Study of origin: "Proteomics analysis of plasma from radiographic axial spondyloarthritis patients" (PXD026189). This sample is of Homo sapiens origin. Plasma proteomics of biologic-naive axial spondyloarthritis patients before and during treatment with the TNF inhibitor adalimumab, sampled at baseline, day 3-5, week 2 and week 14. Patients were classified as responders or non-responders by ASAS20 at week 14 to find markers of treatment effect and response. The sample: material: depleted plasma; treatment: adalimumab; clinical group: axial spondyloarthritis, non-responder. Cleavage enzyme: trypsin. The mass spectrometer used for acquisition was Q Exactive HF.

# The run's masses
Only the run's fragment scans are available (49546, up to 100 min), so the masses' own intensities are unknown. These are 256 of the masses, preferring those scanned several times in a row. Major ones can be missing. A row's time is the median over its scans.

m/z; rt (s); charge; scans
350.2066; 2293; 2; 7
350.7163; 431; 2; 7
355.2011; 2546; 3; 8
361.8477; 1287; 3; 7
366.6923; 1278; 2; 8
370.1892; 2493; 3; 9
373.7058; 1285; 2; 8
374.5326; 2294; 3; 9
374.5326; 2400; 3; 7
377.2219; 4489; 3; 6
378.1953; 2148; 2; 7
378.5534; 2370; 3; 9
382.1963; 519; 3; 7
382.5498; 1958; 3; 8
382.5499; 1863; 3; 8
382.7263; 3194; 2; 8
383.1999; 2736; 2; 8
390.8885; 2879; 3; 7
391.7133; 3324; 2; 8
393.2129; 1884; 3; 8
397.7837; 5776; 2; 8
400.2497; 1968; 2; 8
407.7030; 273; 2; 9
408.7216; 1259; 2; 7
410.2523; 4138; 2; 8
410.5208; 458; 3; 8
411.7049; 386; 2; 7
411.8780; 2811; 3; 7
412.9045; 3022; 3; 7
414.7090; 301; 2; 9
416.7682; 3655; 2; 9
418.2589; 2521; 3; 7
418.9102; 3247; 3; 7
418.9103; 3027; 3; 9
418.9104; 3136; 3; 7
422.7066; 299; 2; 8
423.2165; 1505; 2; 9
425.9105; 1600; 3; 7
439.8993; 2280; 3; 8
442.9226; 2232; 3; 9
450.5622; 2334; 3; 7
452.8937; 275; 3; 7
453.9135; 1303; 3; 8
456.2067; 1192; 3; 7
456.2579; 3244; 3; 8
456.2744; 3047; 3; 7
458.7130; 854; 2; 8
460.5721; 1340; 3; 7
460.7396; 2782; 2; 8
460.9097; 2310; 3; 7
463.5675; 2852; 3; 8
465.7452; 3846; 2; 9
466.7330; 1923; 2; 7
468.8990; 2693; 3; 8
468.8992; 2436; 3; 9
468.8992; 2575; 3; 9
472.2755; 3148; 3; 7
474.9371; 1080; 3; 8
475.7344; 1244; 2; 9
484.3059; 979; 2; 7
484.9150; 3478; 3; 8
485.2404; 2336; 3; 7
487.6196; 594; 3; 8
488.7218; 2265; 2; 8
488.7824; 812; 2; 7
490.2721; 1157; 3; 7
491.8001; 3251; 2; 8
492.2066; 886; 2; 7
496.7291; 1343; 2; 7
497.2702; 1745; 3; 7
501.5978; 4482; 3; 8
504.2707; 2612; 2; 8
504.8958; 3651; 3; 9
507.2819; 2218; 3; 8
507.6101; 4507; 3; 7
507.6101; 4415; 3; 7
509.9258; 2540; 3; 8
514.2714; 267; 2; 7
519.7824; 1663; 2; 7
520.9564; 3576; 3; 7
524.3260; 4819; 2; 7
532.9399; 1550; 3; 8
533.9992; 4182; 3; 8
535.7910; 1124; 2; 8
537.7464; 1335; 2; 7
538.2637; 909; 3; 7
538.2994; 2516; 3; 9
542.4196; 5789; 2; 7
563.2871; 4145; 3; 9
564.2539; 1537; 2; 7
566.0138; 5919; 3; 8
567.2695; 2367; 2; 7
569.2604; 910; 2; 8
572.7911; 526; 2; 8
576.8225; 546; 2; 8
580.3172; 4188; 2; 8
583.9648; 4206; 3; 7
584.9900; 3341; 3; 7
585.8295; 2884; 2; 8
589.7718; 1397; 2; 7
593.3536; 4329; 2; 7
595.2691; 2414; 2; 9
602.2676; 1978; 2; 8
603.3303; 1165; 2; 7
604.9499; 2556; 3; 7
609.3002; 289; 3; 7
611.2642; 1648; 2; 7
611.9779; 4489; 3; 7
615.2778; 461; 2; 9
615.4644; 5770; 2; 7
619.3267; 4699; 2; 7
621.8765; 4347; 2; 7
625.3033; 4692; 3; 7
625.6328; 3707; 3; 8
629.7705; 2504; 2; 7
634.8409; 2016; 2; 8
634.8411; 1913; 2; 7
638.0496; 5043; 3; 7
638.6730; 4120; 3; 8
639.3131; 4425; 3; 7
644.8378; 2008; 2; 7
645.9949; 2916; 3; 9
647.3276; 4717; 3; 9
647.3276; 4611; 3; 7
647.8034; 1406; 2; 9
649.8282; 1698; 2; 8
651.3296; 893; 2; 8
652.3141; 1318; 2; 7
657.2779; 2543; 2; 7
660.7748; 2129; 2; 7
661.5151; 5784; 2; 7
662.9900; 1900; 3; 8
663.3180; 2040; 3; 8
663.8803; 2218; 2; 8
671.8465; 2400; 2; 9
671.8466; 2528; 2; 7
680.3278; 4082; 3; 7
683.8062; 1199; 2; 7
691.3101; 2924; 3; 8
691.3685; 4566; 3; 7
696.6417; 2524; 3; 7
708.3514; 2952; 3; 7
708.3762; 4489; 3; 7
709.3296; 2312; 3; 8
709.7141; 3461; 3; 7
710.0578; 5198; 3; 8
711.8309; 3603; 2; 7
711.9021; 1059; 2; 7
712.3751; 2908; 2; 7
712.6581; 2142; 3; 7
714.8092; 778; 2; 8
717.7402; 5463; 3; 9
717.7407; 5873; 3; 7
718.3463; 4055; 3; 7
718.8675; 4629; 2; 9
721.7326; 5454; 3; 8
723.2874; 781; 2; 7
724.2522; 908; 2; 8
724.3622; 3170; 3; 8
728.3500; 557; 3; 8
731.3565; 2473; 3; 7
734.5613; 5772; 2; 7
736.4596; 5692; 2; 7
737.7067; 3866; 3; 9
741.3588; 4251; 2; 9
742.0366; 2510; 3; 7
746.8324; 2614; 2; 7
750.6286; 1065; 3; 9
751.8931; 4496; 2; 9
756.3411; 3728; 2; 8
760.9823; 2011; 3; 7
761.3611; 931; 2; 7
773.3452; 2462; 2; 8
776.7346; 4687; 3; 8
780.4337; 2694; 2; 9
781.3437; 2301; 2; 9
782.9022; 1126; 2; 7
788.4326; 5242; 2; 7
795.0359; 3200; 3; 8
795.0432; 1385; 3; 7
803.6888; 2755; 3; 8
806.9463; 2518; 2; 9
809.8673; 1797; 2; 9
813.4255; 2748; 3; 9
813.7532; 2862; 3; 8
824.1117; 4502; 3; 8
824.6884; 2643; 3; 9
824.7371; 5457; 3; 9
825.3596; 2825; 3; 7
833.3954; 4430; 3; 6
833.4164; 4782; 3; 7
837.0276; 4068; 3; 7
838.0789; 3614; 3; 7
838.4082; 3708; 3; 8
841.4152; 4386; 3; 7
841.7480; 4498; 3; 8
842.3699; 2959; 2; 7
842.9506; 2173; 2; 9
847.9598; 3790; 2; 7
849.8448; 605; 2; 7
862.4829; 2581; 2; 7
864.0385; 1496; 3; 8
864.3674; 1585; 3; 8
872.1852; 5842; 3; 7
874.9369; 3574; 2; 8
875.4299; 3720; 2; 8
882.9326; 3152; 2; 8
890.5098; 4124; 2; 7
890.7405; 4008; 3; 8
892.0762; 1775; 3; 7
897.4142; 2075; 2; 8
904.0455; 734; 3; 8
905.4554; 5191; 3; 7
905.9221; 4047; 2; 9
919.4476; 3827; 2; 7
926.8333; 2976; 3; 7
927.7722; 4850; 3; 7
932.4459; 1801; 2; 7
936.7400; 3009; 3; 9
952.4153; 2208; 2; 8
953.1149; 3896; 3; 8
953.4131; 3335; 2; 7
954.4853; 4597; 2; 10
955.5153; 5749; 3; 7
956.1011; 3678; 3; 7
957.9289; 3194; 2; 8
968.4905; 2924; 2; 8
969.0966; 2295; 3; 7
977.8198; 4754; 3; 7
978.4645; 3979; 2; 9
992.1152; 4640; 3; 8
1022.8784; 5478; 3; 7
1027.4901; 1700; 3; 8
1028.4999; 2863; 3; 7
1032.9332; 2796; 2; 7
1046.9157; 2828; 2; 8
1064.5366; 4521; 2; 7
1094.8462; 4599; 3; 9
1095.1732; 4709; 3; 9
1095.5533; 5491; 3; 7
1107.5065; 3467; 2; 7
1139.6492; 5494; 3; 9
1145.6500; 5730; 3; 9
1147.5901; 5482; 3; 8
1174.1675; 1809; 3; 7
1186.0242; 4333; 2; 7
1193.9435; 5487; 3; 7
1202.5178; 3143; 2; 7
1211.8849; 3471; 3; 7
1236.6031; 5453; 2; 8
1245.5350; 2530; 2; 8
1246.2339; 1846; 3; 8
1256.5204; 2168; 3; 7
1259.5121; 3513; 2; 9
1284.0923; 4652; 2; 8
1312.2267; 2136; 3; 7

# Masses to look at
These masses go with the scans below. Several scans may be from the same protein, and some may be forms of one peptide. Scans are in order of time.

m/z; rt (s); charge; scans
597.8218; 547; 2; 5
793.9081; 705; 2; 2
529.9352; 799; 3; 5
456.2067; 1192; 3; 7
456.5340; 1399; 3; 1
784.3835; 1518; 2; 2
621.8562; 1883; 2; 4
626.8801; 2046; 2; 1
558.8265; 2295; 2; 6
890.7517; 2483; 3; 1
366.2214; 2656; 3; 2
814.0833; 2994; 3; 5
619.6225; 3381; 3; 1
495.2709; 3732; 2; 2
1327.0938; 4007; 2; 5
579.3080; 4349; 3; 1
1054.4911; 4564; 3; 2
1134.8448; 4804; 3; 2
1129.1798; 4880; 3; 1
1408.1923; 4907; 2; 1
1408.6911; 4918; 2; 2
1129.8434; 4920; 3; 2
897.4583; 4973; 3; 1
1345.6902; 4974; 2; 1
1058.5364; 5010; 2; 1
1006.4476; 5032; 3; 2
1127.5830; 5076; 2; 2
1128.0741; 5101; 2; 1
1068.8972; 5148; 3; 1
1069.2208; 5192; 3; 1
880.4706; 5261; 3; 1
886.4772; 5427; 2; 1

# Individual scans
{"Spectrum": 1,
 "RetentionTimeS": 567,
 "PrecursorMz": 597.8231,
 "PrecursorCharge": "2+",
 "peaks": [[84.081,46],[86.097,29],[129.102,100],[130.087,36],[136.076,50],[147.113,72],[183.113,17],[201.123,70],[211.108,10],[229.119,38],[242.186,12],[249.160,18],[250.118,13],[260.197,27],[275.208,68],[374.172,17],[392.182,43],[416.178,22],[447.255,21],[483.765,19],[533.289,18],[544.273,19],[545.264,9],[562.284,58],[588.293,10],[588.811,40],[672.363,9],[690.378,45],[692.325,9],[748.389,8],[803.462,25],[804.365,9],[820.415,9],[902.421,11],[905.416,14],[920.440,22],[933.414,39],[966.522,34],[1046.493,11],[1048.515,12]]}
Matches:
  EVYIKN[Deamidated]GDKK, 0.99
From: Complement factor B (CFB, P00751)
Ion assignments: imm. K-NH3 (84.081) | imm. L/I (86.097) | y1-H2O (129.102) | y1-NH3 (130.087) | imm. Y (136.076) | y1 (147.113) | a2 (201.123) | b2-H2O (211.108) | b2 (229.119) | internal-IK (242.186) | y2 (275.208) | b3-H2O (374.172) | b3 (392.182) | internal-KN[Deamidated]GD (416.178) | y4 (447.255) | y8 2+ (483.765) | y5-H2O (544.273) | y5 (562.284) | precursor-H2O 2+ (588.811) | y6-H2O (672.363) | y6 (690.378) | b6 (748.389) | y7 (803.462) | b8-H2O (902.421) | b8 (920.440) | y8 (966.522)

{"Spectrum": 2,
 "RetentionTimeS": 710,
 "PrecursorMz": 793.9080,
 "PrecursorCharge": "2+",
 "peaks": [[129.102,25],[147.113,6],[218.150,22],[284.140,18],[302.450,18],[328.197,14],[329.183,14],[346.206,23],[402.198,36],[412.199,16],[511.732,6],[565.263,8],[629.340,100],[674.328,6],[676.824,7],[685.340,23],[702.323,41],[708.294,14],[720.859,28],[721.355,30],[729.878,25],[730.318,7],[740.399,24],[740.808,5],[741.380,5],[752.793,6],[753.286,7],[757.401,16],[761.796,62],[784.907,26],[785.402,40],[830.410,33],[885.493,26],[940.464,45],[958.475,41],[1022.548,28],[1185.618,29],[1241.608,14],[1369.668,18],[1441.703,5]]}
Matches:
  KGTDYHKQPWQAK, 0.99
From: Complement factor B (CFB, P00751)
Ion assignments: y1-H2O (129.102) | y1 (147.113) | y2 (218.150) | internal-PW (284.140) | y3-H2O (328.197) | y3-NH3 (329.183) | y3 (346.206) | b4 (402.198) | internal-QPW (412.199) | b5 (565.263) | y5 (629.340) | a6 (674.328) | b11-NH3 2+ (676.824) | b11 2+ (685.340) | b6 (702.323) | b12 2+ (720.859) | y12-NH3 2+ (721.355) | y6 (757.401) | precursor-H2O 2+ (784.907) | precursor-NH3 2+ (785.402) | b7 (830.410) | y7 (885.493) | b8-H2O (940.464) | b8 (958.475) | y8 (1022.548) | y9 (1185.618) | b10 (1241.608) | b11 (1369.668) | y12-NH3 (1441.703)

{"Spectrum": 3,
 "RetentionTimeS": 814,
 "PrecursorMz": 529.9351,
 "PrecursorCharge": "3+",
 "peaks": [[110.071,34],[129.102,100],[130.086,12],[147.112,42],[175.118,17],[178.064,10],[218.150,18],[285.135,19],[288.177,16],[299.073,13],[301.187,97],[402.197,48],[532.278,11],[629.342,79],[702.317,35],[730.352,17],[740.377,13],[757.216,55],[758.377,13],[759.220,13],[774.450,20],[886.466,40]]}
Against scan 2, the neutral mass is about 0.98 Da heavier. Shared peaks include that scan's b4, b6, y1, y2 and y5. Moved by the same mass: scan 2's y6 to 758.377, y7 to 886.466.
Matches:
  KGTDYHKQ[Deamidated]PWQAK, 0.98
From: Complement factor B (CFB, P00751)
Ion assignments: imm. H (110.071) | y1-H2O (129.102) | y1-NH3 (130.086) | y1 (147.112) | y2 (218.150) | b4 (402.197) | y4 (532.278) | y5 (629.342) | b6 (702.317) | y12 2+ (730.352) | y6 (758.377) | y7 (886.466)

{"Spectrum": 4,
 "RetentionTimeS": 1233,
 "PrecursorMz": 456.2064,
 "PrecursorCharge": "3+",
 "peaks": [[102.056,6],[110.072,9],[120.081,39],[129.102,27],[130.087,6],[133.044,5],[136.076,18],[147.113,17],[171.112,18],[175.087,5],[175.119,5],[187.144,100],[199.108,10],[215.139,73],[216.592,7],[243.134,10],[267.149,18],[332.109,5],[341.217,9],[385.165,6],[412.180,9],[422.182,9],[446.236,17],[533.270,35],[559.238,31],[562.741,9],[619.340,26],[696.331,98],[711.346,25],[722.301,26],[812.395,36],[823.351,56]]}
Matches:
  LEDSVTYHC[Carbamidomethyl]SR, 0.99
From: Complement factor B (CFB, P00751)
Ion assignments: imm. E (102.056) | imm. H (110.072) | imm. C(cam) (133.044) | imm. Y (136.076) | y1 (175.119) | a2 (215.139) | b2 (243.134) | internal-EDS (332.109) | y6 2+ (412.180) | y3 (422.182) | y4 (559.238) | y9 2+ (562.741) | y5 (722.301) | y6 (823.351)

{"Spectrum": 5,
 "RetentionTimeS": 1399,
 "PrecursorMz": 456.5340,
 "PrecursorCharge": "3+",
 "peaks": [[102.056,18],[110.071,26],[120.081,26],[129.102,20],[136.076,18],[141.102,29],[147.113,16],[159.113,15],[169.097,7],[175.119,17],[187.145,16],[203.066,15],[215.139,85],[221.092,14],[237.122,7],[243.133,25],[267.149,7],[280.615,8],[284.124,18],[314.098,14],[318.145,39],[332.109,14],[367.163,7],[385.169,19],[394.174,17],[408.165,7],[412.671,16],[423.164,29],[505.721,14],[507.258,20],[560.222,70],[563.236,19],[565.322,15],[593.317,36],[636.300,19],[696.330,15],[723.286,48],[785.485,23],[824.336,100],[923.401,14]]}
Matches: unidentified

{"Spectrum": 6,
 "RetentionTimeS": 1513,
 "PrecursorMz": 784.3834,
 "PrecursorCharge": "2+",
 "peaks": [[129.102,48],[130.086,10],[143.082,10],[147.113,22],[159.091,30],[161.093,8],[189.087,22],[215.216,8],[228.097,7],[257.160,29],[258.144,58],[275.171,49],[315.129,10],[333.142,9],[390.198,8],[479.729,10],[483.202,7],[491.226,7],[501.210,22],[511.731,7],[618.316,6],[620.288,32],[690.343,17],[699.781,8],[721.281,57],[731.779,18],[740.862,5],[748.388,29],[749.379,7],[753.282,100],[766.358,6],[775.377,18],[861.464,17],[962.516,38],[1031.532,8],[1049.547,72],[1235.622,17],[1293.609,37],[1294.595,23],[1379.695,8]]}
Matches:
  STGSWSTLKTQ[Deamidated]DQK, 0.98
From: Complement factor B (CFB, P00751)
Ion assignments: y1-H2O (129.102) | y1-NH3 (130.086) | y1 (147.113) | imm. W (159.091) | a2 (161.093) | b2 (189.087) | b3-H2O (228.097) | y2-H2O (257.160) | y2-NH3 (258.144) | y2 (275.171) | b4-H2O (315.129) | b4 (333.142) | y3 (390.198) | b5-H2O (501.210) | y10 2+ (618.316) | y5 (620.288) | y12 2+ (690.343) | y13 2+ (740.862) | y6 (748.388) | precursor-H2O 2+ (775.377) | y7 (861.464) | y8 (962.516) | b10-H2O (1031.532) | y9 (1049.547) | y10 (1235.622) | b12 (1293.609) | y12 (1379.695)

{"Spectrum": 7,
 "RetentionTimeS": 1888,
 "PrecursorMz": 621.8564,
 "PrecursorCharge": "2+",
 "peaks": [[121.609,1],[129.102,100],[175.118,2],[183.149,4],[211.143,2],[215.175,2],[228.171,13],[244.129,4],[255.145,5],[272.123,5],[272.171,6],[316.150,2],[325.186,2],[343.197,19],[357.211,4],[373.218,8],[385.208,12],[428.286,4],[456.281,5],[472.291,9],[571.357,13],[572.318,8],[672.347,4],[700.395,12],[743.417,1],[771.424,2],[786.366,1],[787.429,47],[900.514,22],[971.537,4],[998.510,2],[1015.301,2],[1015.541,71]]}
Matches:
  VKDISEVVTPR, 0.99
From: Complement factor B (CFB, P00751)
Ion assignments: y1 (175.118) | b2-NH3 (211.143) | b2 (228.171) | internal-KD (244.129) | y2-NH3 (255.145) | y2 (272.171) | internal-DIS (316.150) | b3-H2O (325.186) | b3 (343.197) | internal-KDI (357.211) | y3 (373.218) | a4 (428.286) | b4 (456.281) | y4 (472.291) | y5 (571.357) | y10 2+ (572.318) | y6 (700.395) | b7 (771.424) | y7 (787.429) | y8 (900.514) | b9 (971.537) | y9-NH3 (998.510) | y9 (1015.541)

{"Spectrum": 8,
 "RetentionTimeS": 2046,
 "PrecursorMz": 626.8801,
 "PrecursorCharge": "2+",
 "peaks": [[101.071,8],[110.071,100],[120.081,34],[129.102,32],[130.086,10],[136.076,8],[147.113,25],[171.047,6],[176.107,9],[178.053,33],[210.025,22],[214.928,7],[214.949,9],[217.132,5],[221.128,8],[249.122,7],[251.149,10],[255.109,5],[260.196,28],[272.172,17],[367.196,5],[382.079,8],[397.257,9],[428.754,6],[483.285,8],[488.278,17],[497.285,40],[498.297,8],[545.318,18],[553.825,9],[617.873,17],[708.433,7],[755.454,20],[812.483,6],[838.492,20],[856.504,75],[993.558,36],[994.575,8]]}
Matches:
  RLFQPLTHLK, 0.99
From: Carboxypeptidase N subunit 2 (CPN2, P22792)
Ion assignments: imm. Q (101.071) | imm. H (110.071) | imm. F (120.081) | y1-H2O (129.102) | y1-NH3 (130.086) | y1 (147.113) | internal-HL (251.149) | y2 (260.196) | y3 (397.257) | b7 2+ (428.754) | y8-H2O 2+ (483.285) | b8-H2O 2+ (488.278) | b8 2+ (497.285) | y4 (498.297) | b4 (545.318) | b9 2+ (553.825) | precursor-H2O 2+ (617.873) | y6 (708.433) | b6 (755.454) | b7-H2O (838.492) | b7 (856.504) | b8 (993.558)

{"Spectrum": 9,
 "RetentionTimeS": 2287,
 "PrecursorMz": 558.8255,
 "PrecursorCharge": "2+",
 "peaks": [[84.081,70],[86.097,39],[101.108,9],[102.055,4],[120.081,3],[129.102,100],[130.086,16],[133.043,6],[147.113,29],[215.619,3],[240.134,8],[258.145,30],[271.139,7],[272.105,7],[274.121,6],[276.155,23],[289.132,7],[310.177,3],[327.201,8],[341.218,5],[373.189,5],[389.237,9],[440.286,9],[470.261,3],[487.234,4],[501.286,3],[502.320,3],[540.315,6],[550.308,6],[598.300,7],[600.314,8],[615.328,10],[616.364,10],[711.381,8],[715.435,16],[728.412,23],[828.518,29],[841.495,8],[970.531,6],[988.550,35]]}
Matches:
  KC[Carbamidomethyl]LVNLIEK, 0.99
From: Complement factor B (CFB, P00751)
Ion assignments: imm. K-NH3 (84.081) | imm. L/I (86.097) | a1 (101.108) | imm. E (102.055) | y1-H2O (129.102) | y1-NH3 (130.086) | imm. C(cam) (133.043) | y1 (147.113) | y2-H2O (258.145) | b2-NH3 (272.105) | internal-C[Carbamidomethyl]L (274.121) | y2 (276.155) | b2 (289.132) | internal-LVN (327.201) | internal-NLI (341.218) | internal-C[Carbamidomethyl]LV (373.189) | y3 (389.237) | internal-LVNL (440.286) | internal-NLIE (470.261) | internal-C[Carbamidomethyl]LVN (487.234) | b4 (501.286) | y4 (502.320) | precursor-NH3 2+ (550.308) | b5-NH3 (598.300) | b5 (615.328) | y5 (616.364) | b6-NH3 (711.381) | y6 (715.435) | b6 (728.412) | y7 (828.518) | b7 (841.495) | b8 (970.531) | y8 (988.550)

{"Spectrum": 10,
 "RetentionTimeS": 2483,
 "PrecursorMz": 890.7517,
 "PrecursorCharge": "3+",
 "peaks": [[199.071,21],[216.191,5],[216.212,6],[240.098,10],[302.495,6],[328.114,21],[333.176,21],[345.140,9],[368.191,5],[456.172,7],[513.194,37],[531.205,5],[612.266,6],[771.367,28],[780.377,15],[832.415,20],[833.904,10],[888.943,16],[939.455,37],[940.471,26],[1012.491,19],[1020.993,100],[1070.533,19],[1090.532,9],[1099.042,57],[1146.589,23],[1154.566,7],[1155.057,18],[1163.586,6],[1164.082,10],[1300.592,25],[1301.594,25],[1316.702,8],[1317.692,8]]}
Matches:
  ESEQGVYTC[Carbamidomethyl]TAQGIWKNEQKGEK, 0.90
From: Complement C1r subcomponent (C1R, P00736)
Ion assignments: b2-H2O (199.071) | b3-H2O (328.114) | y3 (333.176) | internal-SEQ (345.140) | b4-H2O (456.172) | b5-H2O (513.194) | b5 (531.205) | b6-H2O (612.266) | y7 (832.415) | y15 2+ (888.943) | y16 2+ (939.455) | y17-NH3 2+ (1012.491) | y17 2+ (1020.993) | y18 2+ (1070.533) | y19-NH3 2+ (1090.532) | y19 2+ (1099.042) | y9 (1146.589) | y20-NH3 2+ (1154.566) | y20-NH3 2+ isotope (1155.057) | y11 (1316.702)

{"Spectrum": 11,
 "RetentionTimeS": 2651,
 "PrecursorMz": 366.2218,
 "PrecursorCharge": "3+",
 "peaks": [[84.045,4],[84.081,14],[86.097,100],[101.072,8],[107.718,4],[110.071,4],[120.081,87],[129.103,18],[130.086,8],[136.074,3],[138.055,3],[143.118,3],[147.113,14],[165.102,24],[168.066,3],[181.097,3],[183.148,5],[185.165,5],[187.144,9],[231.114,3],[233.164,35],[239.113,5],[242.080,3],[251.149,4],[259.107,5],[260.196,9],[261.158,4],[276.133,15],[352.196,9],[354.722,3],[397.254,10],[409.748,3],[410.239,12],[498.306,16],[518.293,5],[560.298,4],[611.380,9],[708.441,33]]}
Against scan 8, this peptide measures about 156.10 Da lighter. Shared peaks include scan 8's y1, y2, y3, y4 and y6.
Matches:
  LFQPLTHLK, 0.99
From: Carboxypeptidase N subunit 2 (CPN2, P22792)
Ion assignments: imm. Q-NH3 (84.045) | imm. K-NH3 (84.081) | imm. L/I (86.097) | imm. Q (101.072) | imm. H (110.071) | imm. F (120.081) | y1-H2O (129.103) | y1-NH3 (130.086) | y1 (147.113) | a2 (233.164) | internal-TH (239.113) | internal-HL (251.149) | y2 (260.196) | b2 (261.158) | internal-FQ (276.133) | internal-LTH (352.196) | y6 2+ (354.722) | y3 (397.254) | y7-H2O 2+ (409.748) | y7-NH3 2+ (410.239) | y4 (498.306) | y5 (611.380) | y6 (708.441)

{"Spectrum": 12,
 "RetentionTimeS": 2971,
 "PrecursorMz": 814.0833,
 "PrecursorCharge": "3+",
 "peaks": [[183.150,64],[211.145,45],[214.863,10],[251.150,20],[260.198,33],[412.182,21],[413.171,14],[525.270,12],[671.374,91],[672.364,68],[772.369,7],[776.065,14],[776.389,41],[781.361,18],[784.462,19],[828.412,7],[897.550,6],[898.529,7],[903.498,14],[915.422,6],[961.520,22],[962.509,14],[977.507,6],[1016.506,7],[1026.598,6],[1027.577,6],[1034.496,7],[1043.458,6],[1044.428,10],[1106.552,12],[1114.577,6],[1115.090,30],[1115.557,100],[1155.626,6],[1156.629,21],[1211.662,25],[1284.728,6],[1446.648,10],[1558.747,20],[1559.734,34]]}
Matches:
  LPPTTTC[Carbamidomethyl]QQ[Deamidated]Q[Deamidated]KEELLPAQDIK, 0.20
  LPPTTTC[Carbamidomethyl]Q[Deamidated]QQ[Deamidated]KEELLPAQDIK, 0.20
  LPPTTTC[Carbamidomethyl]Q[Deamidated]Q[Deamidated]QKEELLPAQDIK, 0.20
  LPPTTTC[Carbamidomethyl]Q[Deamidated]QQKEELLPAQ[Deamidated]DIK, 0.10
From: Complement factor B (CFB, P00751), if the peptide is right
Ion assignments, assuming the first: a2 (183.150) | b2 (211.145) | y2 (260.198) | internal-PAQDI (525.270) | y6 (671.374) | b13 2+ (772.369) | y20 3+ (776.389) | y7 (784.462) | y8 (897.550) | y17 2+ (1016.506) | y9 (1026.598) | y19-H2O 2+ (1106.552) | y19 2+ (1115.557) | y10 (1155.626)

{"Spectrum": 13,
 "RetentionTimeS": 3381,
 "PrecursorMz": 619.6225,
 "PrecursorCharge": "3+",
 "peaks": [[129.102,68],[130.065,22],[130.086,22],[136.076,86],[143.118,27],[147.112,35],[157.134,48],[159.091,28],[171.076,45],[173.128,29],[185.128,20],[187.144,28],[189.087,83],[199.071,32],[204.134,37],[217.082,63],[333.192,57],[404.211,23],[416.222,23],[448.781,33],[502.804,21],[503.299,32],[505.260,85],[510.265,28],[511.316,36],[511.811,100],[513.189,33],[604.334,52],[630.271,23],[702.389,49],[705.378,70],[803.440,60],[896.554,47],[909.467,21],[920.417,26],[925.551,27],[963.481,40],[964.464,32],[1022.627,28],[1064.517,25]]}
Matches:
  ESEQGVYTC[Carbamidomethyl]TAQGIWK, 0.99
From: Complement C1r subcomponent (C1R, P00736)
Ion assignments: y1-H2O (129.102) | y1-NH3 (130.086) | imm. Y (136.076) | y1 (147.112) | imm. W (159.091) | a2 (189.087) | b2-H2O (199.071) | b2 (217.082) | y2 (333.192) | y4 (503.299) | b5-H2O (513.189) | b6 (630.271) | y6 (702.389) | y7 (803.440) | y9 (1064.517)
Likely co-fragmented peptide: SEETKENEGFTVTAEGK, charge 3, m/z 619.29; its peaks: y2 (204.134) | y4 (404.211) | y5 (505.260) | y6 (604.334) | y7 (705.378) | y9 (909.467)

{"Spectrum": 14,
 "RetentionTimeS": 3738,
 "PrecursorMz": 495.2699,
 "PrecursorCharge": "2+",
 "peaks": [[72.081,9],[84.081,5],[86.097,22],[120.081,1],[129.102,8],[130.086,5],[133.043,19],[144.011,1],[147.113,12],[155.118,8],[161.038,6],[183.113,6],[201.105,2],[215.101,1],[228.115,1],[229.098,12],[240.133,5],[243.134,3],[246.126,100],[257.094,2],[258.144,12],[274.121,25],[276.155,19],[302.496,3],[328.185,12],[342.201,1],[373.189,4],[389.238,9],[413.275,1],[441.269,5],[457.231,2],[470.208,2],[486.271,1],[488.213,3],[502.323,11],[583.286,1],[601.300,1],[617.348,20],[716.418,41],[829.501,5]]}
Relative to scan 9, this peptide measures about 127.11 Da lighter. Shared peaks include scan 9's y1, y2, y3 and y4. Shifted by that mass: scan 9's b5 to 488.213 (b4 here), b6 to 601.300 (b5 here).
Matches:
  C[Carbamidomethyl]LVN[Deamidated]LIEK, 0.99
From: Complement factor B (CFB, P00751)
Ion assignments: imm. V (72.081) | imm. K-NH3 (84.081) | imm. L/I (86.097) | y1-H2O (129.102) | y1-NH3 (130.086) | a1 (133.043) | y1 (147.113) | internal-VN[Deamidated] (215.101) | internal-IE (243.134) | a2 (246.126) | y2-H2O (258.144) | b2 (274.121) | y2 (276.155) | internal-LVN[Deamidated] (328.185) | internal-N[Deamidated]LI (342.201) | b3 (373.189) | y3 (389.238) | internal-LVN[Deamidated]L (441.269) | b4-H2O (470.208) | b4 (488.213) | y4 (502.323) | b5-H2O (583.286) | b5 (601.300) | y5 (617.348) | y6 (716.418) | y7 (829.501)

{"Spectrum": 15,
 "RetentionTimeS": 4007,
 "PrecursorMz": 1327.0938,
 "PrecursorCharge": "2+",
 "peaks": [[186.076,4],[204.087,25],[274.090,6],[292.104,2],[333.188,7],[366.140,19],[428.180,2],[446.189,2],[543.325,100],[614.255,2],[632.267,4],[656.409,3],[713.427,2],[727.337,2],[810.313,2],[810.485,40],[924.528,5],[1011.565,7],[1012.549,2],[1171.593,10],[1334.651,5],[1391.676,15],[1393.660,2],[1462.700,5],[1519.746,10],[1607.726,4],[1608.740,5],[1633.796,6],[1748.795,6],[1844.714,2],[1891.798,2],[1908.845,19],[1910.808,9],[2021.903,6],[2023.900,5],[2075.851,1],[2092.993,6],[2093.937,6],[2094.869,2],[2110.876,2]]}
Matches:
  WSGQ[Deamidated]TAIC[Carbamidomethyl]DNGAGYC[Carbamidomethyl]SNPGIPIGTR, 0.75
From: Complement factor B (CFB, P00751), if the peptide is right
Ion assignments: y3 (333.188) | y5 (543.325) | b6-H2O (614.255) | b6 (632.267) | y6 (656.409) | y7 (713.427) | b7-H2O (727.337) | y8 (810.485) | y9 (924.528) | y10 (1011.565) | y11 (1171.593) | y12 (1334.651) | y13 (1391.676) | y14 (1462.700) | y15 (1519.746) | y16 (1633.796) | y17 (1748.795) | y18-NH3 (1891.798) | y18 (1908.845) | y19 (2021.903) | y20 (2092.993) | b20 (2110.876)

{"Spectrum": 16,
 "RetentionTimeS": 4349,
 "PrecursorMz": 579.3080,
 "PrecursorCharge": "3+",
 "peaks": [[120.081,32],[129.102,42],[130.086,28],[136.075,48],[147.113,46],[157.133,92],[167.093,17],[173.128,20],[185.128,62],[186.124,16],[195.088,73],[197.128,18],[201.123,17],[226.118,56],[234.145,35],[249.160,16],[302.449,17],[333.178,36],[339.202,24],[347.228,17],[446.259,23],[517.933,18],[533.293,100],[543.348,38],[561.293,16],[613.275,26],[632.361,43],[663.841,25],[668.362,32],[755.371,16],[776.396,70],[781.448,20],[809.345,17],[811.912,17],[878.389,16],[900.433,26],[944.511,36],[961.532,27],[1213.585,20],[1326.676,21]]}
Matches:
  IAPQLSTEELVSLGEK + a sodium ion in place of a proton (+21.982 Da) (site open), 0.90
From: Afamin (AFM, P43652)
Ion assignments: y1-H2O (129.102) | y1-NH3 (130.086) | y1 (147.113) | a2 (157.133) | y3 2+ (167.093) | internal-LS-CO (173.128) | b2 (185.128) | internal-LS (201.123) | internal-PQ (226.118) | y3 (333.178) | internal-PQL (339.202) | y4 (446.259) | y14 3+ (517.933) | y5 (533.293) | y6 (632.361) | y12 2+ (663.841) | y14 2+ (776.396) | y15 2+ (811.912) | y11 (1213.585) | y12 (1326.676)

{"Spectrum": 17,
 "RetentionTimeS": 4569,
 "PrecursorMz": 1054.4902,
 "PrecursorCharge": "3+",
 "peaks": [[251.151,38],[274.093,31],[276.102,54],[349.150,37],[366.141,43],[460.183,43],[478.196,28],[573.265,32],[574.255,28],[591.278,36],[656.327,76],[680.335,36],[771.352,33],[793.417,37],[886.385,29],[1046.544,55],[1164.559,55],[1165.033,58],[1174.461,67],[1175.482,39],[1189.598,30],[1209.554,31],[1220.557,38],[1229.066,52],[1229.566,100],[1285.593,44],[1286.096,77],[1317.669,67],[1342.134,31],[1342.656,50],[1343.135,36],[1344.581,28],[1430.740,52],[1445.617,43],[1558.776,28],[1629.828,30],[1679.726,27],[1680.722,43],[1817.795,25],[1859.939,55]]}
Matches:
  Q[Deamidated]GYQLIEGNQ[Deamidated]VLHSFTAVC[Carbamidomethyl]QDDGTWHR, 0.25
  QGYQ[Deamidated]LIEGNQVLHSFTAVC[Carbamidomethyl]QDDGTWHR at M+1, 0.25
  Q[Deamidated]GYQLIEGN[Deamidated]QVLHSFTAVC[Carbamidomethyl]QDDGTWHR, 0.25
  QGYQ[Deamidated]LIEGN[Deamidated]QVLHSFTAVC[Carbamidomethyl]QDDGTWHR, 0.05
From: Complement C1r subcomponent (C1R, P00736)
Ion assignments, assuming the first: internal-LH (251.151) | internal-GYQ (349.150) | b4-H2O (460.183) | b4 (478.196) | b5-H2O (573.265) | b5-NH3 (574.255) | b5 (591.278) | y5 (656.327) | y6 (771.352) | y7 (886.385) | y20 2+ (1165.033) | y9 (1174.461) | y21-H2O 2+ (1220.557) | y21 2+ (1229.566) | y22 2+ (1286.096) | y23 2+ (1342.656) | y11 (1344.581) | y12 (1445.617) | y14 (1679.726) | y14 isotope (1680.722)

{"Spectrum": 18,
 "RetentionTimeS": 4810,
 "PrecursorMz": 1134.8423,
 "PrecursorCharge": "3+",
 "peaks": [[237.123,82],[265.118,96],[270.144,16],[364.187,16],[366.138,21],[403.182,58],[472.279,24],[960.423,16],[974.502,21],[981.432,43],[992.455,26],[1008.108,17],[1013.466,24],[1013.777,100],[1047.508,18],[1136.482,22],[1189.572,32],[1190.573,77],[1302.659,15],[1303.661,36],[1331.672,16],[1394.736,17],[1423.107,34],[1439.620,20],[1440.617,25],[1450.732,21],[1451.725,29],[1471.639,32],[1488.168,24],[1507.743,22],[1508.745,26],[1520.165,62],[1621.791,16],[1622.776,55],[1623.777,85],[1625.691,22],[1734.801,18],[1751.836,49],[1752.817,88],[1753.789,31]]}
Matches:
  TYVPPPFSQ[Deamidated]DLFTFHADM[Oxidation]C[Carbamidomethyl]QSQNEELQR, 0.15
  TYVPPPFSQDLFTFHADM[Oxidation]C[Carbamidomethyl]Q[Deamidated]SQNEELQR, 0.15
  TYVPPPFSQDLFTFHADM[Oxidation]C[Carbamidomethyl]QSQ[Deamidated]NEELQR, 0.10
  TYVPPPFSQDLFTFHADM[Oxidation]C[Carbamidomethyl]QSQNEELQ[Deamidated]R, 0.10
From: Afamin (AFM, P43652), if the peptide is right
Ion assignments, assuming the first: a2 (237.123) | b2 (265.118) | b3 (364.187) | y25 3+ (1013.777) | b19 2+ (1136.482) | y23 2+ (1423.107) | y24 2+ (1471.639) | y25-CH4SO 2+ (1488.168) | y25 2+ (1520.165) | b14-H2O (1623.777)

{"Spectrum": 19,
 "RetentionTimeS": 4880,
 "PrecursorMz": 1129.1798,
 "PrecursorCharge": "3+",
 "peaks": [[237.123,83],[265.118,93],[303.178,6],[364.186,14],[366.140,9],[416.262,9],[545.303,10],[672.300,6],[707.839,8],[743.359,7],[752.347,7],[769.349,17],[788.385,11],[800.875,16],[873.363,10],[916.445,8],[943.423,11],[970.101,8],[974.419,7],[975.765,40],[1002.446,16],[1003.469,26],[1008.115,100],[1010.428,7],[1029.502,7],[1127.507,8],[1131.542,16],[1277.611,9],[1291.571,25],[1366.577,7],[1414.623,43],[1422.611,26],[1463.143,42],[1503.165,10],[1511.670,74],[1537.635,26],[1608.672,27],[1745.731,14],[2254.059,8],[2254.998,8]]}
Matches:
  TYVPPPFSQDLFTFHADMC[Carbamidomethyl]QSQNEELQR, 0.99
From: Afamin (AFM, P43652)
Ion assignments: a2 (237.123) | b2 (265.118) | y2 (303.178) | b3 (364.186) | y3 (416.262) | y4 (545.303) | internal-PPFSQD (672.300) | y6 (788.385) | y14 2+ (873.363) | y7 (916.445) | y8 (1003.469) | y25 3+ (1008.115) | y18 2+ (1127.507) | y9 (1131.542) | y10 (1291.571) | y23 2+ (1414.623) | y11 (1422.611) | y24 2+ (1463.143) | y25-NH3 2+ (1503.165) | y25 2+ (1511.670) | y12 (1537.635) | y13 (1608.672) | y14 (1745.731) | b19 (2254.998)

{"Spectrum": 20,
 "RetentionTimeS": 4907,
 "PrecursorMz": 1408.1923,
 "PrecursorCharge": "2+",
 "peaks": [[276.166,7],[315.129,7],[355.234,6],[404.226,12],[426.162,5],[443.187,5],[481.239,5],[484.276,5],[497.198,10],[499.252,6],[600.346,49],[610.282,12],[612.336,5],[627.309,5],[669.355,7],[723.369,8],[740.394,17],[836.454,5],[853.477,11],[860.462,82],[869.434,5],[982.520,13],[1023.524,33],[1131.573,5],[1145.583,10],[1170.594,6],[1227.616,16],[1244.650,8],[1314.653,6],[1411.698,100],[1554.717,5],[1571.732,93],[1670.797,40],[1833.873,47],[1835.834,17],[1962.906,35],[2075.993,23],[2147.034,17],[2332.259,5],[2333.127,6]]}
Matches:
  LLQEGQALEYVC[Carbamidomethyl]PSGFYPYPVQTR, 0.99
From: Complement factor B (CFB, P00751)
Ion assignments: y2 (276.166) | internal-QEG (315.129) | b3 (355.234) | y3 (404.226) | internal-QEGQ (443.187) | b4 (484.276) | y5 (600.346) | b6 (669.355) | b7-NH3 (723.369) | b7 (740.394) | b8-NH3 (836.454) | b8 (853.477) | y7 (860.462) | b9 (982.520) | y8 (1023.524) | b10 (1145.583) | y9 (1170.594) | y10 (1227.616) | b11 (1244.650) | y11 (1314.653) | y12 (1411.698) | y13-NH3 (1554.717) | y13 (1571.732) | y14 (1670.797) | y15 (1833.873) | y16 (1962.906) | y17 (2075.993) | y18 (2147.034)

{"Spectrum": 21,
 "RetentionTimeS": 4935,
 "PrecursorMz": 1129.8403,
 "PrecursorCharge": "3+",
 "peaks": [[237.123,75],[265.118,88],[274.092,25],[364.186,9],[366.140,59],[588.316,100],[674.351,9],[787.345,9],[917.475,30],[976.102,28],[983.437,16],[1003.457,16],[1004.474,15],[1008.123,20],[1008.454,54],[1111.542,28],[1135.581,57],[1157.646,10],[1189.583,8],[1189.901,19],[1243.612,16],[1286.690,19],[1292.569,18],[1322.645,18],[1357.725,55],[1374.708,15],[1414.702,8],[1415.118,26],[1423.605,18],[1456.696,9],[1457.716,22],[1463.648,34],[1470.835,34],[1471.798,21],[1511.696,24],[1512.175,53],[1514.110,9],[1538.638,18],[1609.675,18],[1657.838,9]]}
Matches:
  TYVPPPFSQDLFTFHADMC[Carbamidomethyl]QSQN[Deamidated]EELQR at M+1, 0.90
From: Afamin (AFM, P43652)
Ion assignments: a2 (237.123) | b2 (265.118) | b3 (364.186) | y5 (674.351) | y8 (1004.474) | y25 3+ (1008.454) | y10 (1292.569) | b12-H2O (1374.708) | y23 2+ (1415.118) | y11 (1423.605) | y24 2+ (1463.648) | y25 2+ (1512.175) | y12 (1538.638) | y13 (1609.675)

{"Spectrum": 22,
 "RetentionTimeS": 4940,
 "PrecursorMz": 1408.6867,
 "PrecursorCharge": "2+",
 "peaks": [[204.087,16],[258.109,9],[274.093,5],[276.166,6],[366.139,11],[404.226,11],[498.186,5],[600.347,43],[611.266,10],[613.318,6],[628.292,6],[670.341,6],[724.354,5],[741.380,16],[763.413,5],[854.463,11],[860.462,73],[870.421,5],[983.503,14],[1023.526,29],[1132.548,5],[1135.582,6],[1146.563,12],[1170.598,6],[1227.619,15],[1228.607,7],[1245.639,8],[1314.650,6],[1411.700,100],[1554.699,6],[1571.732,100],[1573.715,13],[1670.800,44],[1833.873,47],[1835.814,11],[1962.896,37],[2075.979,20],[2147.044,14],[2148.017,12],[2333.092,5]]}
Against scan 20, this peptide measures about 0.99 Da heavier. Shared peaks include scan 20's y11, y12, y13, y14, y15, y16, y17 and y18. Moved by the same mass: that scan's b6 to 670.341, b7 to 741.380, b8 to 854.463, b9 to 983.503, b10 to 1146.563.
Matches:
  LLQEGQ[Deamidated]ALEYVC[Carbamidomethyl]PSGFYPYPVQTR, 0.75
  LLQ[Deamidated]EGQALEYVC[Carbamidomethyl]PSGFYPYPVQTR, 0.20
From: Complement factor B (CFB, P00751)
Ion assignments, assuming the first: internal-QE (258.109) | y2 (276.166) | y3 (404.226) | y5 (600.347) | b6 (670.341) | b7-NH3 (724.354) | b7 (741.380) | y6 (763.413) | b8 (854.463) | y7 (860.462) | b9 (983.503) | y8 (1023.526) | b10 (1146.563) | y9 (1170.598) | y10 (1227.619) | b11-NH3 (1228.607) | b11 (1245.639) | y11 (1314.650) | y12 (1411.700) | y13-NH3 (1554.699) | y13 (1571.732) | y14 (1670.800) | y15 (1833.873) | y16 (1962.896) | y17 (2075.979) | y18 (2147.044) | y20 (2333.092)

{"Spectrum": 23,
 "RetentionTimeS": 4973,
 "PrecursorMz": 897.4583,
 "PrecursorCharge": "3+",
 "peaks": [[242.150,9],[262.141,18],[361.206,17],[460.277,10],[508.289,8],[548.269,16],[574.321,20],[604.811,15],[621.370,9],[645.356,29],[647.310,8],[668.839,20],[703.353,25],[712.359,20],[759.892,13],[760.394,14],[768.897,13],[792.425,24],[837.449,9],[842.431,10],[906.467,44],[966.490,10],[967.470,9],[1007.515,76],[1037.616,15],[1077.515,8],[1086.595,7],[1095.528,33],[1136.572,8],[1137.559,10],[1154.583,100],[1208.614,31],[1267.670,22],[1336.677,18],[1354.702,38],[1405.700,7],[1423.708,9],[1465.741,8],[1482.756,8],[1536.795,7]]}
Matches:
  LKHELTDEELQSLFTNFANVVDK, 0.99
From: Afamin (AFM, P43652)
Ion assignments: internal-LQ (242.150) | y2 (262.141) | y3 (361.206) | y4 (460.277) | b4 (508.289) | b9 2+ (548.269) | y5 (574.321) | b10 2+ (604.811) | b5 (621.370) | y6 (645.356) | b11 2+ (668.839) | b12-H2O 2+ (703.353) | b12 2+ (712.359) | b13-H2O 2+ (759.892) | b13-NH3 2+ (760.394) | b13 2+ (768.897) | y7 (792.425) | b7 (837.449) | b14 2+ (842.431) | y8 (906.467) | b8 (966.490) | y9 (1007.515) | b9-H2O (1077.515) | b9 (1095.528) | y10-H2O (1136.572) | y10-NH3 (1137.559) | y10 (1154.583) | b10 (1208.614) | y11 (1267.670) | b11 (1336.677) | y12 (1354.702) | b12-H2O (1405.700) | b12 (1423.708) | y13-NH3 (1465.741) | y13 (1482.756) | b13 (1536.795)

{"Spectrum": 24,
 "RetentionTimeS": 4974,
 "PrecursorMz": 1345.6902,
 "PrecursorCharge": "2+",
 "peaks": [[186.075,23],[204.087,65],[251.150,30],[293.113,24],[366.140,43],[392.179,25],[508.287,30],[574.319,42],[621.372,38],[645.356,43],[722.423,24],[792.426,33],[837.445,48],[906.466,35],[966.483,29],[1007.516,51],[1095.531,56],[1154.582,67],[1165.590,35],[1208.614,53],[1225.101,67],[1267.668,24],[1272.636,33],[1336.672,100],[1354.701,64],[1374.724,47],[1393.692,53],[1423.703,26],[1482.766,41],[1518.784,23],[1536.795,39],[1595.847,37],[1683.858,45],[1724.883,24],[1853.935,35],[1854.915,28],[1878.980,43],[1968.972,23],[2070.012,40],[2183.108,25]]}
The same neutral mass as scan 23, at another charge and at about the same time. The peaks in common include scan 23's y6, y7, y8, y9, y10, y11, y12 and y13.
Matches:
  LKHELTDEELQSLFTNFANVVDK, 0.99
From: Afamin (AFM, P43652)
Ion assignments: b4 (508.287) | y5 (574.319) | b5 (621.372) | y6 (645.356) | b6 (722.423) | y7 (792.426) | b7 (837.445) | y8 (906.466) | b8 (966.483) | y9 (1007.516) | b9 (1095.531) | y10 (1154.582) | b20 2+ (1165.590) | b10 (1208.614) | y21 2+ (1225.101) | y11 (1267.668) | b22 2+ (1272.636) | b11 (1336.672) | y12 (1354.701) | b12 (1423.703) | y13 (1482.766) | b13-H2O (1518.784) | b13 (1536.795) | y14 (1595.847) | b14 (1683.858) | y15 (1724.883) | y16 (1853.935) | y17 (1968.972) | y18 (2070.012) | y19 (2183.108)

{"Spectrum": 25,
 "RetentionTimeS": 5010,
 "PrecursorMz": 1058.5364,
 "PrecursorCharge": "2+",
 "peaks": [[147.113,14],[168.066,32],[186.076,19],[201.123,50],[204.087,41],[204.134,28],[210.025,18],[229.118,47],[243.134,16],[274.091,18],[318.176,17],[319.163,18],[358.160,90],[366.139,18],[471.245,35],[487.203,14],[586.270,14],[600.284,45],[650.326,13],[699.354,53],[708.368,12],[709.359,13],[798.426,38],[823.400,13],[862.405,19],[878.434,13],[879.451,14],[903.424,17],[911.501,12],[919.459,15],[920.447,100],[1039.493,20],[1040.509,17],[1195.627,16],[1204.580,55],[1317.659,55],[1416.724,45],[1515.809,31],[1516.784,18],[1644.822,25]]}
Matches:
  DLEIEVVLFHPNYNIN[Deamidated]GK at M+1, 0.70
  DLEIEVVLFHPNYN[Deamidated]INGK at M+1, 0.20
From: Complement factor B (CFB, P00751)
Ion assignments, assuming the first: y1 (147.113) | a2 (201.123) | y2 (204.134) | b2 (229.118) | internal-LE (243.134) | y3 (319.163) | b3 (358.160) | b4 (471.245) | b5 (600.284) | b6 (699.354) | y6 (709.359) | b7 (798.426) | y7 (823.400) | y15 2+ (879.451) | y8-NH3 (903.424) | b8 (911.501) | y8 (920.447) | b10 (1195.627) | y10 (1204.580) | y11 (1317.659) | y12 (1416.724) | y13 (1515.809) | y14 (1644.822)

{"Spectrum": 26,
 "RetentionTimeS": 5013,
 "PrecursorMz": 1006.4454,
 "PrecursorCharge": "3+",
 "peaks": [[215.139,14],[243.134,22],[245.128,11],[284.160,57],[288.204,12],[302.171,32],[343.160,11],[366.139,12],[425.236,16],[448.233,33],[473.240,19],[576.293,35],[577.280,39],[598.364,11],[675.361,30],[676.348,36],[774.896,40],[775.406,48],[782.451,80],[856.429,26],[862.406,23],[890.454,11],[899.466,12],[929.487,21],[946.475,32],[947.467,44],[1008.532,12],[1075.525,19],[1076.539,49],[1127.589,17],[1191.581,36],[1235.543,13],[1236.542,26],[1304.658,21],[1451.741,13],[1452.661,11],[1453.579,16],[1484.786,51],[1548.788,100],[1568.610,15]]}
Matches:
  ELISLVEDVSSNYDGC[Carbamidomethyl]C[Carbamidomethyl]EGDVVQ[Deamidated]C[Carbamidomethyl]IR, 0.85
From: Afamin (AFM, P43652)
Ion assignments: a2 (215.139) | b2 (243.134) | y2 (288.204) | b4-H2O (425.236) | y3 (448.233) | y4 (577.280) | y5 (676.348) | y6 (775.406) | y7 (890.454) | b8 (899.466) | y8 (947.467) | y10 (1236.542) | y12 (1453.579) | y13 (1568.610)

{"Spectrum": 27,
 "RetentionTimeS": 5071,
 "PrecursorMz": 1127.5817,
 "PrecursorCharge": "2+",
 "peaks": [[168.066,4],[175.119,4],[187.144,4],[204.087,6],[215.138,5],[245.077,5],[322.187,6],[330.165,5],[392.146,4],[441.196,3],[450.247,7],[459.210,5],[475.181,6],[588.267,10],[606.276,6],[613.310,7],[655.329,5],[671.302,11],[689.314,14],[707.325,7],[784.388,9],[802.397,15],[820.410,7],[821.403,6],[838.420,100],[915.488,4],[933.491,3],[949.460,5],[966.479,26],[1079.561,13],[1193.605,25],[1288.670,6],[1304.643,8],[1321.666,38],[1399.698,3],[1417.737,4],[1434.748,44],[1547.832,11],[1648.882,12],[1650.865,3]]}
Matches:
  TLDEFTIIQNLQPQYQFR, 0.99
From: Complement C1r subcomponent (C1R, P00736)
Ion assignments: y1 (175.119) | a2 (187.144) | b2 (215.138) | internal-DE (245.077) | y2 (322.187) | b3 (330.165) | internal-DEF (392.146) | b4-H2O (441.196) | y3 (450.247) | b4 (459.210) | b5-H2O (588.267) | b5 (606.276) | y4 (613.310) | b6-H2O (689.314) | b6 (707.325) | b7-H2O (802.397) | b7 (820.410) | y6 (838.420) | b8-H2O (915.488) | b8 (933.491) | y7-NH3 (949.460) | y7 (966.479) | y8 (1079.561) | y9 (1193.605) | b11 (1288.670) | y10-NH3 (1304.643) | y10 (1321.666) | b12-NH3 (1399.698) | y11 (1434.748) | y12 (1547.832) | y13 (1648.882)

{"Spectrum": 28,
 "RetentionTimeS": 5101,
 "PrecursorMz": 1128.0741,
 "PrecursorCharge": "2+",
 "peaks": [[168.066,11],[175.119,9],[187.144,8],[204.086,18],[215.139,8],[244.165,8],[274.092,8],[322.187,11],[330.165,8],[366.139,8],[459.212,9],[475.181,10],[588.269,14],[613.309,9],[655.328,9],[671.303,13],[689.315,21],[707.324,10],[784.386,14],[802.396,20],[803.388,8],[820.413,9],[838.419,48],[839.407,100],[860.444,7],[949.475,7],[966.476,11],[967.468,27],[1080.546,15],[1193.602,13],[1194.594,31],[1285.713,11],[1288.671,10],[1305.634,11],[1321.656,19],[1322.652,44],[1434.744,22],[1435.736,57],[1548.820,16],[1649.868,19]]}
Relative to scan 27, this peptide measures about 0.98 Da heavier. Recurring here: scan 27's b4, b6, b7, b11, y1, y2, y4 and y6. Shifted by that mass: that scan's y7 to 967.468, y8 to 1080.546, y9 to 1194.594, y10 to 1322.652, y11 to 1435.736.
Matches:
  TLDEFTIIQNLQ[Deamidated]PQYQFR, 0.50
  TLDEFTIIQNLQPQ[Deamidated]YQFR, 0.45
From: Complement C1r subcomponent (C1R, P00736)
Ion assignments, assuming the first: y1 (175.119) | a2 (187.144) | b2 (215.139) | y2 (322.187) | b3 (330.165) | b4 (459.212) | b5-H2O (588.269) | y4 (613.309) | b6-H2O (689.315) | b6 (707.324) | b7-H2O (802.396) | b7 (820.413) | y6 (838.419) | y7 (967.468) | y8 (1080.546) | y9 (1194.594) | b11 (1288.671) | y10-NH3 (1305.634) | y10 (1322.652) | y11 (1435.736) | y12 (1548.820) | y13 (1649.868)

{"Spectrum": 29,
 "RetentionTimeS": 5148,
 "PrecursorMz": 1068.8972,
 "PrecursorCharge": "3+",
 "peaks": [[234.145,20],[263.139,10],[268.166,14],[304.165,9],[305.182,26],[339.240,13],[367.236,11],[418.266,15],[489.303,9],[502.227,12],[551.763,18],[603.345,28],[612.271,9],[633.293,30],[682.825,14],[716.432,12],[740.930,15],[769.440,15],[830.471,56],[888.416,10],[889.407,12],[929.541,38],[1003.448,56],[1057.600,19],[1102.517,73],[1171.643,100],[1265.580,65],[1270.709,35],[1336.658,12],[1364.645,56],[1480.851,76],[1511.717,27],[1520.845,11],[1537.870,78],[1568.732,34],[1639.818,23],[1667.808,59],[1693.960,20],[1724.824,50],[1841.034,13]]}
Matches:
  NPREDYLDVYVFGVGPLVNQVNINALASK, 0.99
From: Complement factor B (CFB, P00751)
Ion assignments: y2 (234.145) | internal-VY (263.139) | internal-GPL (268.166) | internal-VFG (304.165) | y3 (305.182) | internal-VGPL (367.236) | y4 (418.266) | y5 (489.303) | b8 2+ (502.227) | b9 2+ (551.763) | y6 (603.345) | b5 (612.271) | b10 2+ (633.293) | b11 2+ (682.825) | y7 (716.432) | y14 2+ (740.930) | y15 2+ (769.440) | y8 (830.471) | b7 (888.416) | y9 (929.541) | b8 (1003.448) | y10 (1057.600) | b9 (1102.517) | y11 (1171.643) | b10 (1265.580) | y12 (1270.709) | a11 (1336.658) | b11 (1364.645) | y14 (1480.851) | b12 (1511.717) | y15-NH3 (1520.845) | y15 (1537.870) | b13 (1568.732) | a14 (1639.818) | b14 (1667.808) | y17 (1693.960) | b15 (1724.824) | y18 (1841.034)

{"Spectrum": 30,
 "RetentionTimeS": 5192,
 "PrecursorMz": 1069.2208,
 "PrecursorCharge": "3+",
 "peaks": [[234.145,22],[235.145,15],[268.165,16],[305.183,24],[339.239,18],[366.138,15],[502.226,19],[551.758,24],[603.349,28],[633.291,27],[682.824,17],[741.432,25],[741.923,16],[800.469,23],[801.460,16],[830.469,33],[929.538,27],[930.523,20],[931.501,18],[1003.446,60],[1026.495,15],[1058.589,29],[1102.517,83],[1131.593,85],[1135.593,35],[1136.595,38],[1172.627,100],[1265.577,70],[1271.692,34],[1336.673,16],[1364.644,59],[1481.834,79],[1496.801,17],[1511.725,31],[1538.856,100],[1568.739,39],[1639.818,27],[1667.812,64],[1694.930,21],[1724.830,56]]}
Compared with scan 29, this peptide measures about 0.97 Da heavier. Recurring here: that scan's b13, b14, b15, y2, y3, y6, y8 and y9. Moved by the same mass, divided by the ion's charge: scan 29's y10 to 1058.589, y11 to 1172.627, y12 to 1271.692, y14 to 1481.834, y14 2+ to 741.432.
Matches:
  NPREDYLDVYVFGVGPLVNQ[Deamidated]VNINALASK, 0.85
  NPREDYLDVYVFGVGPLVN[Deamidated]QVNINALASK, 0.05
From: Complement factor B (CFB, P00751)
Ion assignments, assuming the first: y2 (234.145) | internal-GPL (268.165) | y3 (305.183) | b8 2+ (502.226) | b9 2+ (551.758) | y6 (603.349) | b10 2+ (633.291) | b11 2+ (682.824) | y14 2+ (741.432) | y8 (830.469) | y9 (929.538) | b8 (1003.446) | y10 (1058.589) | b9 (1102.517) | y11 (1172.627) | b10 (1265.577) | y12 (1271.692) | b11 (1364.644) | y14 (1481.834) | b12 (1511.725) | y15 (1538.856) | b13 (1568.739) | a14 (1639.818) | b14 (1667.812) | y17 (1694.930) | b15 (1724.830)

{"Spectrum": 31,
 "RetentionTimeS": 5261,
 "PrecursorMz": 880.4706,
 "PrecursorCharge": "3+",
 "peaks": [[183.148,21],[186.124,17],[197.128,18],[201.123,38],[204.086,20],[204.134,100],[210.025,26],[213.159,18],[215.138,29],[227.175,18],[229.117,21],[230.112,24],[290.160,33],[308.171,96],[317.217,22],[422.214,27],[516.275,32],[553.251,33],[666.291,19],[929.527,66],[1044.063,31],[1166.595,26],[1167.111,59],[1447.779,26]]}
Matches:
  GLHNMGGDPITVIDEIRDLLYIGK, 0.90
From: Complement factor B (CFB, P00751)
Ion assignments: y2-H2O (186.124) | internal-IT-H2O (197.128) | internal-TV (201.123) | y2 (204.134) | internal-VI (213.159) | internal-IT (215.138) | internal-LL (227.175) | internal-ID (229.117) | b3-H2O (290.160) | b3 (308.171) | y3 (317.217) | b4 (422.214) | b5 (553.251) | y16 2+ (929.527) | y19 2+ (1044.063) | y21 2+ (1166.595) | y12 (1447.779)

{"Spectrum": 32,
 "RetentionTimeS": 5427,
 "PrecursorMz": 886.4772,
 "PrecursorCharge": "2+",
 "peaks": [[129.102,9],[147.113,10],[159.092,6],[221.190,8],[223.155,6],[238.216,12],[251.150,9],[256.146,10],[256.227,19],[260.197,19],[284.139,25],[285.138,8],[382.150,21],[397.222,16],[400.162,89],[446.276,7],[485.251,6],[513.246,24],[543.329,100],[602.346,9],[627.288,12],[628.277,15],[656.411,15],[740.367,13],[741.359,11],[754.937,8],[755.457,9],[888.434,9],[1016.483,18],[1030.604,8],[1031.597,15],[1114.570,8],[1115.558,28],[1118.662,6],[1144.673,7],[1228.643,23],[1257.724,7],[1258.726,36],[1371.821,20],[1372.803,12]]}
Matches:
  DFHINLFQ[Deamidated]VLPWLK at M+1, 0.50
  DFHIN[Deamidated]LFQVLPWLK at M+1, 0.40
From: Complement factor B (CFB, P00751)
Ion assignments, assuming the first: y1-H2O (129.102) | y1 (147.113) | imm. W (159.092) | internal-HI-CO (223.155) | internal-HI (251.150) | internal-PW-CO (256.146) | y2 (260.197) | internal-PW (284.139) | b3-H2O (382.150) | internal-LPW (397.222) | b3 (400.162) | y3 (446.276) | a4 (485.251) | b4 (513.246) | y4 (543.329) | b5 (627.288) | y5 (656.411) | b6 (740.367) | y12 2+ (754.937) | b8 (1016.483) | y8 (1031.597) | b9 (1115.558) | y9 (1144.673) | b10 (1228.643) | y10 (1258.726) | y11 (1371.821)

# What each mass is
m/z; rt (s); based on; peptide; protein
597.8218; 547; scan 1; EVYIKN[Deamidated]GDKK; CFB
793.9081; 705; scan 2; KGTDYHKQPWQAK; CFB
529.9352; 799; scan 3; KGTDYHKQ[Deamidated]PWQAK; CFB
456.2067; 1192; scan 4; LEDSVTYHC[Carbamidomethyl]SR; CFB
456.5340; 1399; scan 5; unlabelled; -
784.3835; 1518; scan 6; STGSWSTLKTQ[Deamidated]DQK; CFB
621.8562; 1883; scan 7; VKDISEVVTPR; CFB
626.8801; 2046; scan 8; RLFQPLTHLK; CPN2
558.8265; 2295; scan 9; KC[Carbamidomethyl]LVNLIEK; CFB
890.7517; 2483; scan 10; ESEQGVYTC[Carbamidomethyl]TAQGIWKNEQKGEK; C1R
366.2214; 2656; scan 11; LFQPLTHLK; CPN2
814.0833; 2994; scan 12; LPPTTTC[Carbamidomethyl]QQ[Deamidated]Q[Deamidated]KEELLPAQDIK (only a guess); CFB, if the peptide is right
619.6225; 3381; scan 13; ESEQGVYTC[Carbamidomethyl]TAQGIWK; C1R
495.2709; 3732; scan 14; C[Carbamidomethyl]LVN[Deamidated]LIEK; CFB
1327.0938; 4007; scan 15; WSGQ[Deamidated]TAIC[Carbamidomethyl]DNGAGYC[Carbamidomethyl]SNPGIPIGTR (uncertain); CFB, if the peptide is right
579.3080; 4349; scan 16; IAPQLSTEELVSLGEK with a sodium ion in place of a proton (+21.982 Da); the site is not settled; AFM
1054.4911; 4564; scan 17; Q[Deamidated]GYQLIEGNQ[Deamidated]VLHSFTAVC[Carbamidomethyl]QDDGTWHR (modification uncertain); C1R
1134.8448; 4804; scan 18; TYVPPPFSQ[Deamidated]DLFTFHADM[Oxidation]C[Carbamidomethyl]QSQNEELQR (only a guess); AFM, if the peptide is right
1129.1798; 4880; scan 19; TYVPPPFSQDLFTFHADMC[Carbamidomethyl]QSQNEELQR; AFM
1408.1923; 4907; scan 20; LLQEGQALEYVC[Carbamidomethyl]PSGFYPYPVQTR; CFB
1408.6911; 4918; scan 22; LLQEGQ[Deamidated]ALEYVC[Carbamidomethyl]PSGFYPYPVQTR (site uncertain); CFB
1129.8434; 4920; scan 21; TYVPPPFSQDLFTFHADMC[Carbamidomethyl]QSQN[Deamidated]EELQR at M+1; AFM
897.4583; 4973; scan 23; LKHELTDEELQSLFTNFANVVDK; AFM
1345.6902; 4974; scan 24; LKHELTDEELQSLFTNFANVVDK; AFM
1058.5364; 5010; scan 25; DLEIEVVLFHPNYNIN[Deamidated]GK at M+1 (uncertain); CFB
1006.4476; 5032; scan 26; ELISLVEDVSSNYDGC[Carbamidomethyl]C[Carbamidomethyl]EGDVVQ[Deamidated]C[Carbamidomethyl]IR; AFM
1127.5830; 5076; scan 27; TLDEFTIIQNLQPQYQFR; C1R
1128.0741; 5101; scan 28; TLDEFTIIQNLQ[Deamidated]PQYQFR (site uncertain); C1R
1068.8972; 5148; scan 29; NPREDYLDVYVFGVGPLVNQVNINALASK; CFB
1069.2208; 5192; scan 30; NPREDYLDVYVFGVGPLVNQ[Deamidated]VNINALASK (site uncertain); CFB
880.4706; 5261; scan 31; GLHNMGGDPITVIDEIRDLLYIGK; CFB
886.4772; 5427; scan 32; DFHINLFQ[Deamidated]VLPWLK at M+1 (uncertain); CFB

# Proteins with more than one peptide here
- Scans 1, 2, 3, 4, 6, 7, 9, 14, 20, 22, 25, 29, 30, 31 and 32: 12 peptides of Complement factor B (CFB, P00751). These scans cover residues 51-74, 78-91, 183-193, 291-299, 390-413, 417-445, 486-498, 547-564, 644-653, 669-679 and 740-753 of its 764 residues. Scans 12 and 15 may belong here too.
- Scans 8 and 11: 2 peptides of Carboxypeptidase N subunit 2 (CPN2, P22792). These scans cover residues 163-172 of its 545 residues.
- Scans 10, 13, 17, 27 and 28: 4 peptides of Complement C1r subcomponent (C1R, P00736). These scans cover residues 314-331, 340-366 and 421-443 of its 705 residues.
- Scans 16, 19, 21, 23, 24 and 26: 4 peptides of Afamin (AFM, P43652). These scans cover residues 254-279, 438-453, 518-545 and 557-579 of its 599 residues. Scan 18 may belong here too.